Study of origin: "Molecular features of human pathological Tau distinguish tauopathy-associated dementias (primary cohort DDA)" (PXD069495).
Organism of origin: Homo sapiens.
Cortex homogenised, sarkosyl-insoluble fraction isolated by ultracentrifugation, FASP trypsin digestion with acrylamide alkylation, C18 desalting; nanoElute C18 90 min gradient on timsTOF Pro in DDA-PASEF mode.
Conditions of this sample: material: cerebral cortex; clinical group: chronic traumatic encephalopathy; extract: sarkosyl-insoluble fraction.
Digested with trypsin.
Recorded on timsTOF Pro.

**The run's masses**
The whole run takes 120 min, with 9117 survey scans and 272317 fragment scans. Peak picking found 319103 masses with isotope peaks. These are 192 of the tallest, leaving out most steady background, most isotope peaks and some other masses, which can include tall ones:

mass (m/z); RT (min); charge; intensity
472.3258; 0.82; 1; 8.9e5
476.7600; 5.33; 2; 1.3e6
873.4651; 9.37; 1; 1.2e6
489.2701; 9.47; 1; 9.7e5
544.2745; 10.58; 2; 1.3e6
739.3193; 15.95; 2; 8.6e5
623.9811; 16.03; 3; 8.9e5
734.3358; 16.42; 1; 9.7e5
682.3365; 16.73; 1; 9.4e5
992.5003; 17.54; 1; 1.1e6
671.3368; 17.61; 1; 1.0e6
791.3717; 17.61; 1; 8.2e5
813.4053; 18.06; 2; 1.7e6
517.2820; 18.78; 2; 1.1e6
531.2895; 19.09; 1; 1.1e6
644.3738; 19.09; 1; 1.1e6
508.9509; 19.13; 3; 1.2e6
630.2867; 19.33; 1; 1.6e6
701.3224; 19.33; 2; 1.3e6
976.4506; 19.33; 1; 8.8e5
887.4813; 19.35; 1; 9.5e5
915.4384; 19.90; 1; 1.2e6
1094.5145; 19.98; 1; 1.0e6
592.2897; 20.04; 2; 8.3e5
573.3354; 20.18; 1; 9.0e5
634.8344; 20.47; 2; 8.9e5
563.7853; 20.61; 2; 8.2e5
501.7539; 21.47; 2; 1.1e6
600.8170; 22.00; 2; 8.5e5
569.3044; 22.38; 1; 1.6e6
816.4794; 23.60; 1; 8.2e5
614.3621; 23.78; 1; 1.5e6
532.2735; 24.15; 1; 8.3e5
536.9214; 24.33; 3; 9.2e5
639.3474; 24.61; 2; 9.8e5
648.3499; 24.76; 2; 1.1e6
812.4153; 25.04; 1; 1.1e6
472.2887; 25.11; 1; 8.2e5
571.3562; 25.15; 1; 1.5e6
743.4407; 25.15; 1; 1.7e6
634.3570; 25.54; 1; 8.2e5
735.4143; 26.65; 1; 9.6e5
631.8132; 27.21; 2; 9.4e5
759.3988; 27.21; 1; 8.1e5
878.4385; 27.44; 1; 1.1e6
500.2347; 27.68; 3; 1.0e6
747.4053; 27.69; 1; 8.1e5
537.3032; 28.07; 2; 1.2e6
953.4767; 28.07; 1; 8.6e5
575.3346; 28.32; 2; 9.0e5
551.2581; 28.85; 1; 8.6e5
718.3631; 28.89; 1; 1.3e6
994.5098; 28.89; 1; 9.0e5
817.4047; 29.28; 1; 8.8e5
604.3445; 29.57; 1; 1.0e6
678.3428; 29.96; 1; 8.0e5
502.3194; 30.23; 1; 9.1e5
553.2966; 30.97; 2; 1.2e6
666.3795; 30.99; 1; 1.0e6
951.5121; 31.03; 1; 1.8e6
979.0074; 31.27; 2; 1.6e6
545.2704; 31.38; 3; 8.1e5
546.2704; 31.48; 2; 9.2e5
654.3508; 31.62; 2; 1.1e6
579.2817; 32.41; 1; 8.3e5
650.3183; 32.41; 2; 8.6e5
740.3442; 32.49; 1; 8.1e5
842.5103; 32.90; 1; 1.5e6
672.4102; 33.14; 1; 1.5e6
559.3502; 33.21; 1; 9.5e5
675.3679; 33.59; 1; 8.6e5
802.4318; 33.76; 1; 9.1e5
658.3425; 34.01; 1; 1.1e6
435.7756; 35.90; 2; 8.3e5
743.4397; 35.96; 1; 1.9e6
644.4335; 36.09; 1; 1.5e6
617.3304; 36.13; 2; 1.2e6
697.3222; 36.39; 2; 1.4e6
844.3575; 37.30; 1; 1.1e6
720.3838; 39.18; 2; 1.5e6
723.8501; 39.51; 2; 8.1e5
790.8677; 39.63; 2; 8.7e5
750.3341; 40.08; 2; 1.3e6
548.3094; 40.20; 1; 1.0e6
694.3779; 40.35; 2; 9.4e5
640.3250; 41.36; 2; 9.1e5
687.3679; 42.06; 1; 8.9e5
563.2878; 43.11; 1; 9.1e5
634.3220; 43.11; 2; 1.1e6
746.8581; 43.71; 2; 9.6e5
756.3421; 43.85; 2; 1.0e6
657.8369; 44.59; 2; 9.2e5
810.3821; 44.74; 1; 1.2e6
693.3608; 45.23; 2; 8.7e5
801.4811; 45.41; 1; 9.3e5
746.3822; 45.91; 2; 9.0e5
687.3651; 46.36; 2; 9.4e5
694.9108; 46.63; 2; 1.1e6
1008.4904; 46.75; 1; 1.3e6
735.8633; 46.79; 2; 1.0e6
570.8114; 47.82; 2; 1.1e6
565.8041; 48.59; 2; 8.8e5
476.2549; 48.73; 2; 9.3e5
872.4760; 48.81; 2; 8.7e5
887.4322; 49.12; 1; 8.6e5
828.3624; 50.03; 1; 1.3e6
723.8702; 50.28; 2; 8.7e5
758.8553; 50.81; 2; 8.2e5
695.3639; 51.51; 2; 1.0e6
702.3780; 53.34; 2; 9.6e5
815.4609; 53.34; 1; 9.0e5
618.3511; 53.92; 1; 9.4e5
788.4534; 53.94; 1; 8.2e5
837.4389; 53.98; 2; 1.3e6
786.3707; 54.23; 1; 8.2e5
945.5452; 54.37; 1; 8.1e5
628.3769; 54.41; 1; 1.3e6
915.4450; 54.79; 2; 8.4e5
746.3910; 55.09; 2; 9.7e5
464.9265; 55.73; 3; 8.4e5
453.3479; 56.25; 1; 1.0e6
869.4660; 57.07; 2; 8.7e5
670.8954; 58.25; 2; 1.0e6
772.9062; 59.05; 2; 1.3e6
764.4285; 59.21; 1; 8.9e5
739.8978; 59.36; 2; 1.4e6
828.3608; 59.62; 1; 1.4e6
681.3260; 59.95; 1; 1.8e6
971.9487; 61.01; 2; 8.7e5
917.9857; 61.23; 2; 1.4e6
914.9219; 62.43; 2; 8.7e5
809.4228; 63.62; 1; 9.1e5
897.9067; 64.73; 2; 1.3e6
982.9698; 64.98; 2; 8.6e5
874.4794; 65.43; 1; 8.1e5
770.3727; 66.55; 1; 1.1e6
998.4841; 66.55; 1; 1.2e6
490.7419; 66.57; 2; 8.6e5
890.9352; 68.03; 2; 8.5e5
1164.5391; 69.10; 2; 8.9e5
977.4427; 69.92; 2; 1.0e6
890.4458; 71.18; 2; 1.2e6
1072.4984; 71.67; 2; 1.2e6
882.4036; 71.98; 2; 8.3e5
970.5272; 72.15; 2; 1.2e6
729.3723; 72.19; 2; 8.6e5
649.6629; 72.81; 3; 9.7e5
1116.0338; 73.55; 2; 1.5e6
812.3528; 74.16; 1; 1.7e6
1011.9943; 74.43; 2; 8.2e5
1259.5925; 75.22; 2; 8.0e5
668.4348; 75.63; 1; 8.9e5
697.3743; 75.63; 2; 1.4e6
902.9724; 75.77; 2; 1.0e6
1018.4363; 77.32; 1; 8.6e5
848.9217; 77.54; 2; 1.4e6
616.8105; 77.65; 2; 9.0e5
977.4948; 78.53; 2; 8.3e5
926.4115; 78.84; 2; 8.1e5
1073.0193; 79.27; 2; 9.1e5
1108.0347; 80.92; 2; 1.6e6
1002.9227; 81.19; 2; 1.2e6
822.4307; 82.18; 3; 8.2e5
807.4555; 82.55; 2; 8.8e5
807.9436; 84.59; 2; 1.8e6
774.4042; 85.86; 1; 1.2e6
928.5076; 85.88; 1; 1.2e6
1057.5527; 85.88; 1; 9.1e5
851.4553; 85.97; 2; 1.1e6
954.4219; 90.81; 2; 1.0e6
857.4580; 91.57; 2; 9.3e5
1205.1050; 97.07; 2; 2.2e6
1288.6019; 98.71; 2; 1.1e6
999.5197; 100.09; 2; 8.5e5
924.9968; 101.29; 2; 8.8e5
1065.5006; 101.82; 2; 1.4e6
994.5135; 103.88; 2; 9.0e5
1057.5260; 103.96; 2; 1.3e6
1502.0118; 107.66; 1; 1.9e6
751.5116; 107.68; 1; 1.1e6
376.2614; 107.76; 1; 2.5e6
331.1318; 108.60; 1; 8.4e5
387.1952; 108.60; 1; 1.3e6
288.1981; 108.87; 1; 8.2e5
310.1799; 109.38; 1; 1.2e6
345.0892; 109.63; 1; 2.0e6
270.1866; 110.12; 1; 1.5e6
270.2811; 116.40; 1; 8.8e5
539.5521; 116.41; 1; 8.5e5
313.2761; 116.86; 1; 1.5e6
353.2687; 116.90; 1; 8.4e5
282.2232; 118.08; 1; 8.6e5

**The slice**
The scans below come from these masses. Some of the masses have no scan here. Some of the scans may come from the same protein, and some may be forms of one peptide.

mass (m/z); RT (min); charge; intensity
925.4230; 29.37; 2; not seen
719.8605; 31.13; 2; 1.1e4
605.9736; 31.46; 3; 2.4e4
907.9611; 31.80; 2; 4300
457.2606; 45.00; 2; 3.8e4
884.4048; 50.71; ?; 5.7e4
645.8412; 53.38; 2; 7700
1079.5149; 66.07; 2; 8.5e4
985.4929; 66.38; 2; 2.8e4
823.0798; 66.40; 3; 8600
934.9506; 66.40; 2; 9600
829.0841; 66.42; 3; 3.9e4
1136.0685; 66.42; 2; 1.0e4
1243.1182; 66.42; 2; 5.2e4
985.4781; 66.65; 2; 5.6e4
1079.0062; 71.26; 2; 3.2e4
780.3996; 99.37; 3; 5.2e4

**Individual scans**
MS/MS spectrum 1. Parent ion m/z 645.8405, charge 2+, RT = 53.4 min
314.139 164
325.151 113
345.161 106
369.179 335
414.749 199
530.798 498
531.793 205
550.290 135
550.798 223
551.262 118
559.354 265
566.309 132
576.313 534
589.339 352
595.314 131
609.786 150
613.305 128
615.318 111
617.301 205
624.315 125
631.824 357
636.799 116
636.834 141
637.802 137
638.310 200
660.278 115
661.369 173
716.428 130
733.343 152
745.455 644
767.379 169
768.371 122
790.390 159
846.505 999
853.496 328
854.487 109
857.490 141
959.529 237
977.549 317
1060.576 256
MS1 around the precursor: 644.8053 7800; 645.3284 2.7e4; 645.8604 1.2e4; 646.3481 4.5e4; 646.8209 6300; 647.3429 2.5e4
Rank 1: TET[Dehydrated]MTVSSLAIR (80%)
Protein: Band 4.1-like protein 1 (EPB41L1, Q9H4G0), if the peptide is right
Fragment ions: 559.354 is y5+, 745.455 is y7+, 846.505 is y8+, 977.549 is y9+, 1060.576 is y10+, 530.798 is y10++, 595.314 is y11++, 314.139 is b3+, 414.749 is y8-H2O++, 959.529 is y9-H2O+, 636.834 is parent-H2O++

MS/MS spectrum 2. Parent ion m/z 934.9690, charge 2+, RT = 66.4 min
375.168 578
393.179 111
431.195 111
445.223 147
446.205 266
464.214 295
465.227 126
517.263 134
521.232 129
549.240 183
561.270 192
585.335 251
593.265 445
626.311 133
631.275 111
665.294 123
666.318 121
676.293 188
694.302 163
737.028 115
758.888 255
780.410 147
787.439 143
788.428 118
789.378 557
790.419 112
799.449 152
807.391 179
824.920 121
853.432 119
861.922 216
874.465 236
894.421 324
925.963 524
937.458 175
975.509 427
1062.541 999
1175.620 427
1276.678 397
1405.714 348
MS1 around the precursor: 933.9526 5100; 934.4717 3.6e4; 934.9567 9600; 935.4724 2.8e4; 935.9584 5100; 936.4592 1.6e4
Rank 1: YGATAETLSTSTTTHVTK (99%)
Protein: Band 4.1-like protein 1 (EPB41L1, Q9H4G0)
Fragment ions: 585.335 is y5+, 787.439 is y7+, 874.465 is y8+, 975.509 is y9+, 1062.541 is y10+, 1175.620 is y11+, 1276.678 is y12+, 1405.714 is y13+, 824.920 is y16++, 853.432 is y17++, 393.179 is b4+, 464.214 is b5+, 593.265 is b6+, 694.302 is b7+, 807.391 is b8+, 894.421 is b9+, 861.922 is b17++, 780.410 is y15-H2O++, 375.168 is b4-H2O+, 446.205 is b5-H2O+, 676.293 is b7-H2O+, 789.378 is b8-H2O+, 925.963 is parent-H2O++

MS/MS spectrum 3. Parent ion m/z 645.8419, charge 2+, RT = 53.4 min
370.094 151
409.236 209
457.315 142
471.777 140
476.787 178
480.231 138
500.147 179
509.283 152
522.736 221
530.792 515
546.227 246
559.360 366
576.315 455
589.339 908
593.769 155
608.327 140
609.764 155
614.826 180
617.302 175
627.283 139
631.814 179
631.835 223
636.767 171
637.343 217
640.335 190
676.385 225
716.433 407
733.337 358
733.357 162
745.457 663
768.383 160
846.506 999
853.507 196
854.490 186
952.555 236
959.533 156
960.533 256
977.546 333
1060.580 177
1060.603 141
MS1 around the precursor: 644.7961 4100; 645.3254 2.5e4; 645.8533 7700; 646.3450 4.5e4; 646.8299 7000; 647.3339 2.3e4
Rank 1: TET[Dehydrated]MTVSSLAIR (35%)
Protein: Band 4.1-like protein 1 (EPB41L1, Q9H4G0), if the peptide is right
Fragment ions: 559.360 is y5+, 745.457 is y7+, 846.506 is y8+, 977.546 is y9+, 1060.580 is y10+, 530.792 is y10++, 546.227 is b5+, 959.533 is y9-H2O+, 960.533 is y9-NH3+, 627.283 is b6-H2O+

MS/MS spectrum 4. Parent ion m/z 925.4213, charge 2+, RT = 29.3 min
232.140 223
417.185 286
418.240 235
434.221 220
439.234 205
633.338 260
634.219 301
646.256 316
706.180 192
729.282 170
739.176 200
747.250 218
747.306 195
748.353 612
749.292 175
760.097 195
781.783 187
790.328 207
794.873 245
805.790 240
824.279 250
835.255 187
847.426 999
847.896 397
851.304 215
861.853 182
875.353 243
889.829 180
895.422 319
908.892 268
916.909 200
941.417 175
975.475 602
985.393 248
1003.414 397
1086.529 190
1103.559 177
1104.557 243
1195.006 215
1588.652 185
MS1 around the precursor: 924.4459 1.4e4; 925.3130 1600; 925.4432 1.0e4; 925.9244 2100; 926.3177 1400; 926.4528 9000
Rank 1: [Formyl]-VSAMDNTQQVDGSASVGR (85%)
Protein: Band 4.1-like protein 1 (EPB41L1, Q9H4G0)
Fragment ions: 232.140 is y2+, 418.240 is y4+, 633.338 is y7+, 748.353 is y8+, 847.426 is y9+, 975.475 is y10+, 1103.559 is y11+, 417.185 is b4+, 646.256 is b6+, 747.306 is b7+, 875.353 is b8+, 1003.414 is b9+, 1086.529 is y11-NH3+, 729.282 is b7-H2O+, 985.393 is b9-H2O+, 916.909 is parent-NH3++, 1104.557 is y11+ isotope

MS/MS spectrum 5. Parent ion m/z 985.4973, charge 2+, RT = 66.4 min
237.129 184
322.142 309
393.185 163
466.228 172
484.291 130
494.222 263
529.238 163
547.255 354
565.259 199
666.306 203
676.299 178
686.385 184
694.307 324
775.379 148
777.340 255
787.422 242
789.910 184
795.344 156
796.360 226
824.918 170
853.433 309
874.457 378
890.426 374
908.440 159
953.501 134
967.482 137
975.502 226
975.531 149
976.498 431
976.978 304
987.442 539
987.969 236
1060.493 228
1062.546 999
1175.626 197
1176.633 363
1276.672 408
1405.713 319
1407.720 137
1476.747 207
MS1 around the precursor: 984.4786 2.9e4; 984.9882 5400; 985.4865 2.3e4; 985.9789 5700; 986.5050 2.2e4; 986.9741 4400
Relative to scan 2, the neutral mass is about 101.06 Da heavier. The peaks in common include that scan's y8+, y9+, y10+, y11+, y12+, y13+, y16++ and y17++. Shifted by that mass: scan 2's b5+ to 565.259 (b6+ here), b6+ to 694.307 (b7+ here), b7+ to 795.344 (b8+ here), b8+ to 908.440 (b9+ here), y5+ to 686.385 (y6+ here).
Rank 1: TYGATAETLSTSTTTHVTK (99%)
Protein: Band 4.1-like protein 1 (EPB41L1, Q9H4G0)
Fragment ions: 484.291 is y4+, 686.385 is y6+, 787.422 is y7+, 874.457 is y8+, 975.502 is y9+, 1062.546 is y10+, 1175.626 is y11+, 1276.672 is y12+, 1405.713 is y13+, 1476.747 is y14+, 824.918 is y16++, 853.433 is y17++, 322.142 is b3+, 494.222 is b5+, 565.259 is b6+, 694.307 is b7+, 795.344 is b8+, 908.440 is b9+, 547.255 is b6-H2O+, 676.299 is b7-H2O+, 777.340 is b8-H2O+, 890.426 is b9-H2O+, 466.228 is a5+, 666.306 is a7+, 976.498 is parent-H2O++, 976.978 is parent-NH3++

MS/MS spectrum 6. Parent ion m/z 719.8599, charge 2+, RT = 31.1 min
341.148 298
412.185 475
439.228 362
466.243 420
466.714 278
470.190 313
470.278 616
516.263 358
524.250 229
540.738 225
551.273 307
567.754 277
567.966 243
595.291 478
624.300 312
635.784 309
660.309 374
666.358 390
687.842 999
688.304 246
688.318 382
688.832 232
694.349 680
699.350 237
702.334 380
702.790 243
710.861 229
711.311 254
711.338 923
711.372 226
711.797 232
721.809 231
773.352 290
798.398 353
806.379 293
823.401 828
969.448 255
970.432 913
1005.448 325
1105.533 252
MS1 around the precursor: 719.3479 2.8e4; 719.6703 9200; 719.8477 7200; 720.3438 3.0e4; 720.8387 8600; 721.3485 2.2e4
Rank 1: ARLEC[Propionamide]EINTYR (90%)
Protein: Keratin, type I cuticular Ha1 (KRT31, Q15323) (or a close relative), a common contaminant
Fragment ions: 439.228 is y3+, 666.358 is y5+, 969.448 is y7+, 470.278 is b4+, 773.352 is b6+, 551.273 is b9++, 540.738 is y8-H2O++, 624.300 is b10-NH3++, 710.861 is parent-H2O++, 711.338 is parent-NH3++

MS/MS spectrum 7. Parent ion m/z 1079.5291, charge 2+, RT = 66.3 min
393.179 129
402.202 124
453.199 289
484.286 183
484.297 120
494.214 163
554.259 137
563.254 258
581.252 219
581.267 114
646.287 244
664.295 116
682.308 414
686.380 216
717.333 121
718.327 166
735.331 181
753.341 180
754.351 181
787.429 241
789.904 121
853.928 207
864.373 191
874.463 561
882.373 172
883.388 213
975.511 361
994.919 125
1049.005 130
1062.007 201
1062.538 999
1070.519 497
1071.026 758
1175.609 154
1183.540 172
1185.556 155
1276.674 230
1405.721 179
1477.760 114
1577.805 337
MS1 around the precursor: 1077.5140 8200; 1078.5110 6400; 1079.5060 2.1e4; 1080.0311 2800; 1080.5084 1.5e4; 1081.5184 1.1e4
Relative to scan 5, the neutral mass is about 188.06 Da heavier. Recurring here: scan 5's y6+, y7+, y8+, y9+, y10+, y11+, y12+ and y13+. Shifted by that mass: that scan's b7+ to 882.373 (b9+ here).
Rank 1: TSTYGATAETLSTSTTTHVTK (99%)
Protein: Band 4.1-like protein 1 (EPB41L1, Q9H4G0)
Fragment ions: 484.286 is y4+, 686.380 is y6+, 787.429 is y7+, 874.463 is y8+, 975.511 is y9+, 1062.538 is y10+, 1175.609 is y11+, 1276.674 is y12+, 1405.721 is y13+, 1577.805 is y15+, 453.199 is b4+, 581.252 is b6+, 682.308 is b7+, 753.341 is b8+, 882.373 is b9+, 1183.540 is b12+, 563.254 is b6-H2O+, 664.295 is b7-H2O+, 735.331 is b8-H2O+, 864.373 is b9-H2O+, 1070.519 is parent-H2O++, 1071.026 is parent-NH3++, 393.179 is int TYGA

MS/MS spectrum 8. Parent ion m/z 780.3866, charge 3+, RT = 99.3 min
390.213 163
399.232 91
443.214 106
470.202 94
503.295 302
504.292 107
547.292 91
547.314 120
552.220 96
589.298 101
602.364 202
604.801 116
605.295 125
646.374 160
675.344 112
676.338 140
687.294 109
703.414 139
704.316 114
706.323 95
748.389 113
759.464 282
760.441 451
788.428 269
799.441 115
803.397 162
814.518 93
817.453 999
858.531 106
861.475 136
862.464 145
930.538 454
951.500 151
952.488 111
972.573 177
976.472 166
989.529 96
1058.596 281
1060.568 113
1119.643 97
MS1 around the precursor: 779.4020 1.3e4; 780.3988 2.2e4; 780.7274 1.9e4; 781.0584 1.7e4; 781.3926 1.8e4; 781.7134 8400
Rank 1: EATWESVSMM[Oxidation]LQLGGTVIGSAR (50%); EATWESVSM[Oxidation]MLQLGGTVIGSAR (40%)
Protein: ATP-dependent 6-phosphofructokinase, muscle type (PFKM, P08237)
Fragment ions, assuming the first: 390.213 is y4+, 503.295 is y5+, 602.364 is y6+, 703.414 is y7+, 760.441 is y8+, 817.453 is y9+, 930.538 is y10+, 1058.596 is y11+, 799.441 is y9-H2O+, 470.202 is b4-H2O+
Probable second peptide in the scan: KAEAFQLYQEAAQLDMLLEK/3 at m/z 780.40, with 547.292 is b5+, 675.344 is b6+, 748.389 is y6+, 788.428 is b7+, 861.475 is y7+, 951.500 is b8+, 1060.568 is y9+

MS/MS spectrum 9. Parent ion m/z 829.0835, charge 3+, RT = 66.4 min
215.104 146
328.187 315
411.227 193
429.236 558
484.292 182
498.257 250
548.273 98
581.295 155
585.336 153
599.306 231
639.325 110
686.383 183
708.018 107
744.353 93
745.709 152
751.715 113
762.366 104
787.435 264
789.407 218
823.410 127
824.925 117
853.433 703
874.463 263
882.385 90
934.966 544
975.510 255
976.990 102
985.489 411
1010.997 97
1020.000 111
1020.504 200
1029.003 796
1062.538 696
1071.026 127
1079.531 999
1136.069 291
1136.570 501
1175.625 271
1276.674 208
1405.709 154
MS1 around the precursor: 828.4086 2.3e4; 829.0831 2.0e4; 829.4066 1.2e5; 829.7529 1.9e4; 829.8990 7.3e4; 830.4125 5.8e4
Compared with scan 7, this peptide measures about 327.19 Da heavier. The peaks in common include scan 7's y6+, y7+, y8+, y9+, y10+, y11+, y12+ and y13+.
Rank 1: DVLTSTYGATAETLSTSTTTHVTK (99%)
Protein: Band 4.1-like protein 1 (EPB41L1, Q9H4G0)
Fragment ions: 484.292 is y4+, 585.336 is y5+, 686.383 is y6+, 787.435 is y7+, 874.463 is y8+, 975.510 is y9+, 1062.538 is y10+, 1175.625 is y11+, 1276.674 is y12+, 1405.709 is y13+, 789.407 is y15++, 824.925 is y16++, 853.433 is y17++, 934.966 is y18++, 985.489 is y19++, 1029.003 is y20++, 1079.531 is y21++, 1136.069 is y22++, 215.104 is b2+, 328.187 is b3+, 429.236 is b4+, 1020.000 is y20-H2O++, 1020.504 is y20-NH3++, 1071.026 is y21-NH3++, 411.227 is b4-H2O+, 498.257 is b5-H2O+, 599.306 is b6-H2O+, 762.366 is b7-H2O+, 823.410 is parent-NH3+++, 1136.570 is y22++ isotope

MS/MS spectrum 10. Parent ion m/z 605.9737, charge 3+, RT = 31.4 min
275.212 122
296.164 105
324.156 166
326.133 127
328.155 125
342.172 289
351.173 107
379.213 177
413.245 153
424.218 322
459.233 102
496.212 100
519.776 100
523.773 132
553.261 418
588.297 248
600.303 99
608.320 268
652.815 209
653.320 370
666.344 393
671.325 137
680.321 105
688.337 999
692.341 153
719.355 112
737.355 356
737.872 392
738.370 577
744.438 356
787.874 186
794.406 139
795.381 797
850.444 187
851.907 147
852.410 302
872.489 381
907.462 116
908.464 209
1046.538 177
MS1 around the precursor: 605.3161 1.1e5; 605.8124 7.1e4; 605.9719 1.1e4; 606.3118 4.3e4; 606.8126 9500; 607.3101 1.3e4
Rank 1: LQHQTELGNQLEYNK picked at isotope +1 (60%); LQHQTELGN[Deamidated]QLEYNK (20%); LQHQTELGNQ[Deamidated]LEYNK (10%)
Protein: Serine/threonine-protein kinase TAO2 (TAOK2, Q9UL54)
Fragment ions, assuming the first: 424.218 is y3+, 553.261 is y4+, 666.344 is y5+, 794.406 is y6+, 379.213 is b3+, 608.320 is b5+, 737.355 is b6+, 850.444 is b7+, 907.462 is b8+, 719.355 is b6-H2O+, 496.212 is int HQTE, 908.464 is b8+ isotope

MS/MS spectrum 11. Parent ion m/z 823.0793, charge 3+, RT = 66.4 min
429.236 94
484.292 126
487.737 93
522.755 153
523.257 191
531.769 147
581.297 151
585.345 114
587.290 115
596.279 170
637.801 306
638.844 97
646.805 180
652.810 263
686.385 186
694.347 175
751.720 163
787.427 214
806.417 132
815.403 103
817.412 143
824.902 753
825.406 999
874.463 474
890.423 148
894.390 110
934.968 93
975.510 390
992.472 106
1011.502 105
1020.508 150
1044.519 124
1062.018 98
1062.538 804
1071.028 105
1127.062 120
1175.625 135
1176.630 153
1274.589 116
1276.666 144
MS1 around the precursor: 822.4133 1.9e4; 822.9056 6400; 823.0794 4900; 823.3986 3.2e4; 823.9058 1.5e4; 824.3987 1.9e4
Rank 1: DVLTST[Dehydrated]YGATAETLSTSTTTHVTK (50%); DVLTS[Dehydrated]TYGATAETLSTSTTTHVTK (35%); DVLT[Dehydrated]STYGATAETLSTSTTTHVTK (5%)
Protein: Band 4.1-like protein 1 (EPB41L1, Q9H4G0)
Fragment ions, assuming the first: 484.292 is y4+, 585.345 is y5+, 686.385 is y6+, 787.427 is y7+, 874.463 is y8+, 975.510 is y9+, 1062.538 is y10+, 531.769 is y10++, 1175.625 is y11+, 1276.666 is y12+, 638.844 is y12++, 934.968 is y18++, 1127.062 is y22++, 429.236 is b4+, 890.423 is b9+, 523.257 is y10-NH3++, 694.347 is y13-H2O++, 1011.502 is y20-NH3++, 1062.018 is y21-NH3++, 581.297 is b6-H2O+, 1044.519 is b11-H2O+, 1274.589 is b13-H2O+, 817.412 is parent-NH3+++, 1176.630 is y11+ isotope

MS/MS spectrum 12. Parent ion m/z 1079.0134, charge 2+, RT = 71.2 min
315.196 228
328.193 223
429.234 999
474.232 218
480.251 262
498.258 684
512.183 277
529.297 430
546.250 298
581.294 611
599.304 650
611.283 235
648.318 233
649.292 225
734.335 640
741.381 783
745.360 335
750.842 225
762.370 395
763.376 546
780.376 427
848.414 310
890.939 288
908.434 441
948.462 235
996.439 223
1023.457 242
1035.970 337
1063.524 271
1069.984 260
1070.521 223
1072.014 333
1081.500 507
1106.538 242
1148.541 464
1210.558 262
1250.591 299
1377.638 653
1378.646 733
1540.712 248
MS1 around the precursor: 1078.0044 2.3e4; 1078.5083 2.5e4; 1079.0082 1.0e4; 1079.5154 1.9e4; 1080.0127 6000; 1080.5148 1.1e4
Compared with scan 9, this peptide measures about 328.22 Da lighter. Shared peaks include scan 9's b4+. Shifted by that mass: scan 9's y8+ to 546.250 (y5+ here), y10+ to 734.335 (y7+ here), y12+ to 948.462 (y9+ here).
Rank 1: DVLTSTYGATAETLSTSTTTH (90%)
Protein: Band 4.1-like protein 1 (EPB41L1, Q9H4G0)
Fragment ions: 546.250 is y5+, 734.335 is y7+, 948.462 is y9+, 1148.541 is y11+, 1377.638 is y14+, 1540.712 is y15+, 429.234 is b4+, 780.376 is b7+, 908.434 is b9+, 498.258 is b5-H2O+, 599.304 is b6-H2O+, 762.370 is b7-H2O+, 1378.646 is y14+ isotope

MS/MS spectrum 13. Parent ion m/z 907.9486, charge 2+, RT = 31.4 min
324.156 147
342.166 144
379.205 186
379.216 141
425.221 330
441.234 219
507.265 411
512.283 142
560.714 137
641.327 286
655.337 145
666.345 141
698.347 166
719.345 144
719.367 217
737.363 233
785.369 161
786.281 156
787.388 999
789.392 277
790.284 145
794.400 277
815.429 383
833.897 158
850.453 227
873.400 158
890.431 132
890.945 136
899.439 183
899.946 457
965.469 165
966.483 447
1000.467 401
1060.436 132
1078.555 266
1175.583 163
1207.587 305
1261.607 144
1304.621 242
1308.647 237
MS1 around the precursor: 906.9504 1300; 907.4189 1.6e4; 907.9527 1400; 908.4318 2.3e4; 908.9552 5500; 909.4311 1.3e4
Rank 1: LQHQTELGNQLEYNK (90%)
Protein: Serine/threonine-protein kinase TAO2 (TAOK2, Q9UL54)
Fragment ions: 666.345 is y5+, 794.400 is y6+, 965.469 is y8+, 1078.555 is y9+, 1207.587 is y10+, 1308.647 is y11+, 787.388 is y13++, 379.205 is b3+, 507.265 is b4+, 737.363 is b6+, 850.453 is b7+, 719.345 is b6-H2O+, 890.431 is b8-NH3+, 899.439 is parent-NH3++

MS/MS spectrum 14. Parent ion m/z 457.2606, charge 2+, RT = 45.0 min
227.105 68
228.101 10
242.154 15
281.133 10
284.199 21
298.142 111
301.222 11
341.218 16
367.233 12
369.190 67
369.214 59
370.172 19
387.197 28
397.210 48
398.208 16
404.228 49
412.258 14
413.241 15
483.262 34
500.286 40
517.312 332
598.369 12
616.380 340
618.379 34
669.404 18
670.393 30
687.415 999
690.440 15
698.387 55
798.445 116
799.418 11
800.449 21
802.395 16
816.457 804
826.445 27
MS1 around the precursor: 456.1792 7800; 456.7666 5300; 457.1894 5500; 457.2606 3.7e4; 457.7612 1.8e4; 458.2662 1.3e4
Rank 1: PEAVLQTR (99%)
Protein: Band 4.1-like protein 1 (EPB41L1, Q9H4G0) (or a close relative)
Fragment ions: 404.228 is y3+, 517.312 is y4+, 616.380 is y5+, 687.415 is y6+, 816.457 is y7+, 227.105 is b2+, 298.142 is b3+, 397.210 is b4+, 387.197 is y3-NH3+, 500.286 is y4-NH3+, 598.369 is y5-H2O+, 669.404 is y6-H2O+, 670.393 is y6-NH3+, 798.445 is y7-H2O+, 369.214 is a4+, 284.199 is int AVL, 341.218 is int VLQ, 412.258 is int AVLQ, 413.241 is int EAVL

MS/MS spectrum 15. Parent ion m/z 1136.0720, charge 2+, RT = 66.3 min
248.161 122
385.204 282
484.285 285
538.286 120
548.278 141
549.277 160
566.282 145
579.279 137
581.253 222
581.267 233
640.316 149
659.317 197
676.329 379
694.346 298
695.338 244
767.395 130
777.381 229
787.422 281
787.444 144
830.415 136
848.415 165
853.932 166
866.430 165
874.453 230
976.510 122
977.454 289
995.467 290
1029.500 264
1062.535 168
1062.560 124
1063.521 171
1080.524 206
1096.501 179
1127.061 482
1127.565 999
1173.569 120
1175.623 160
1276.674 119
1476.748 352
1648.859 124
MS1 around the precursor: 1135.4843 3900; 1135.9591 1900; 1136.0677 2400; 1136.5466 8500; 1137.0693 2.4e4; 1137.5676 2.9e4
Relative to scan 7, the neutral mass is about 113.09 Da heavier. The peaks in common include that scan's y4+, y7+, y8+, y10+, y11+ and y12+. Moved by the same mass: that scan's b4+ to 566.282 (b5+ here), b6+ to 694.346 (b7+ here), b8+ to 866.430 (b9+ here), b9+ to 995.467 (b10+ here).
Rank 1: LTSTYGATAETLSTSTTTHVTK (99%)
Protein: Band 4.1-like protein 1 (EPB41L1, Q9H4G0)
Fragment ions: 248.161 is y2+, 484.285 is y4+, 787.422 is y7+, 874.453 is y8+, 1062.535 is y10+, 1175.623 is y11+, 1276.674 is y12+, 1476.748 is y14+, 1648.859 is y16+, 566.282 is b5+, 694.346 is b7+, 866.430 is b9+, 995.467 is b10+, 1096.501 is b11+, 385.204 is b4-H2O+, 548.278 is b5-H2O+, 676.329 is b7-H2O+, 777.381 is b8-H2O+, 848.415 is b9-H2O+, 977.454 is b10-H2O+, 538.286 is a5+, 1127.061 is parent-H2O++, 1127.565 is parent-NH3++

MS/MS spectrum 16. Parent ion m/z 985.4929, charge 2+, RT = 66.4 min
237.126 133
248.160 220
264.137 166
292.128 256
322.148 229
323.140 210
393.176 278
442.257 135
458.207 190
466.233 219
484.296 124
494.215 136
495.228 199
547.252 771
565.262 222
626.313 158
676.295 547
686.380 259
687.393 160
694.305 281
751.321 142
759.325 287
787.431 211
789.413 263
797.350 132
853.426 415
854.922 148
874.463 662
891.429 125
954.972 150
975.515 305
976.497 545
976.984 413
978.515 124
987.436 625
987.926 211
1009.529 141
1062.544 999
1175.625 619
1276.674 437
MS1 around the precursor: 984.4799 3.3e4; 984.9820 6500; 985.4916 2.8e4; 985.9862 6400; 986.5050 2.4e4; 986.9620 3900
The same precursor as scan 5 and at about the same time. Shared peaks include that scan's y6+, y7+, y8+, y9+, y10+, y11+, y12+ and y17++.
Rank 1: TYGATAETLSTSTTTHVTK (99%)
Protein: Band 4.1-like protein 1 (EPB41L1, Q9H4G0)
Fragment ions: 248.160 is y2+, 686.380 is y6+, 787.431 is y7+, 874.463 is y8+, 975.515 is y9+, 1062.544 is y10+, 1175.625 is y11+, 1276.674 is y12+, 789.413 is y15++, 853.426 is y17++, 393.176 is b4+, 565.262 is b6+, 694.305 is b7+, 547.252 is b6-H2O+, 676.295 is b7-H2O+, 237.126 is a2+, 976.984 is parent-NH3++, 292.128 is int YGA

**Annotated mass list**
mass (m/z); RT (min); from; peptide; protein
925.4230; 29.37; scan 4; [Formyl]-VSAMDNTQQVDGSASVGR; EPB41L1
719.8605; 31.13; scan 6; ARLEC[Propionamide]EINTYR; KRT31 (or a close relative), a contaminant
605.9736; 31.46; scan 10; LQHQTELGNQLEYNK picked at isotope +1 (modification uncertain); TAOK2
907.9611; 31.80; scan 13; LQHQTELGNQLEYNK; TAOK2
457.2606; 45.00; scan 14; PEAVLQTR; EPB41L1 (or a close relative)
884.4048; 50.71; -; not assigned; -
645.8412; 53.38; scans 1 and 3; TET[Dehydrated]MTVSSLAIR (uncertain); EPB41L1, if the peptide is right
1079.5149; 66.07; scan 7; TSTYGATAETLSTSTTTHVTK; EPB41L1
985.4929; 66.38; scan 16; TYGATAETLSTSTTTHVTK; EPB41L1
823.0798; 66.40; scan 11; DVLTST[Dehydrated]YGATAETLSTSTTTHVTK (site uncertain); EPB41L1
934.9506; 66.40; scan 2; YGATAETLSTSTTTHVTK; EPB41L1
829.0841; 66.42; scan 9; DVLTSTYGATAETLSTSTTTHVTK; EPB41L1
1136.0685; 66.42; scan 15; LTSTYGATAETLSTSTTTHVTK; EPB41L1
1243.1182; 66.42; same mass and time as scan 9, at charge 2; DVLTSTYGATAETLSTSTTTHVTK; EPB41L1
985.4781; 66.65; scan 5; TYGATAETLSTSTTTHVTK; EPB41L1
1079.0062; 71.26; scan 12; DVLTSTYGATAETLSTSTTTH; EPB41L1
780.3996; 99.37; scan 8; EATWESVSMM[Oxidation]LQLGGTVIGSAR (site uncertain); PFKM

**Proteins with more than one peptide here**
- Scans 2, 4, 5, 7, 9, 11, 12, 14, 15 and 16: 8 peptides of Band 4.1-like protein 1 (EPB41L1, Q9H4G0). These scans cover residues 713-738 and 790-813 of its 881 residues. 1 of the peptides could also come from a close relative. Scans 1 and 3 may belong here too.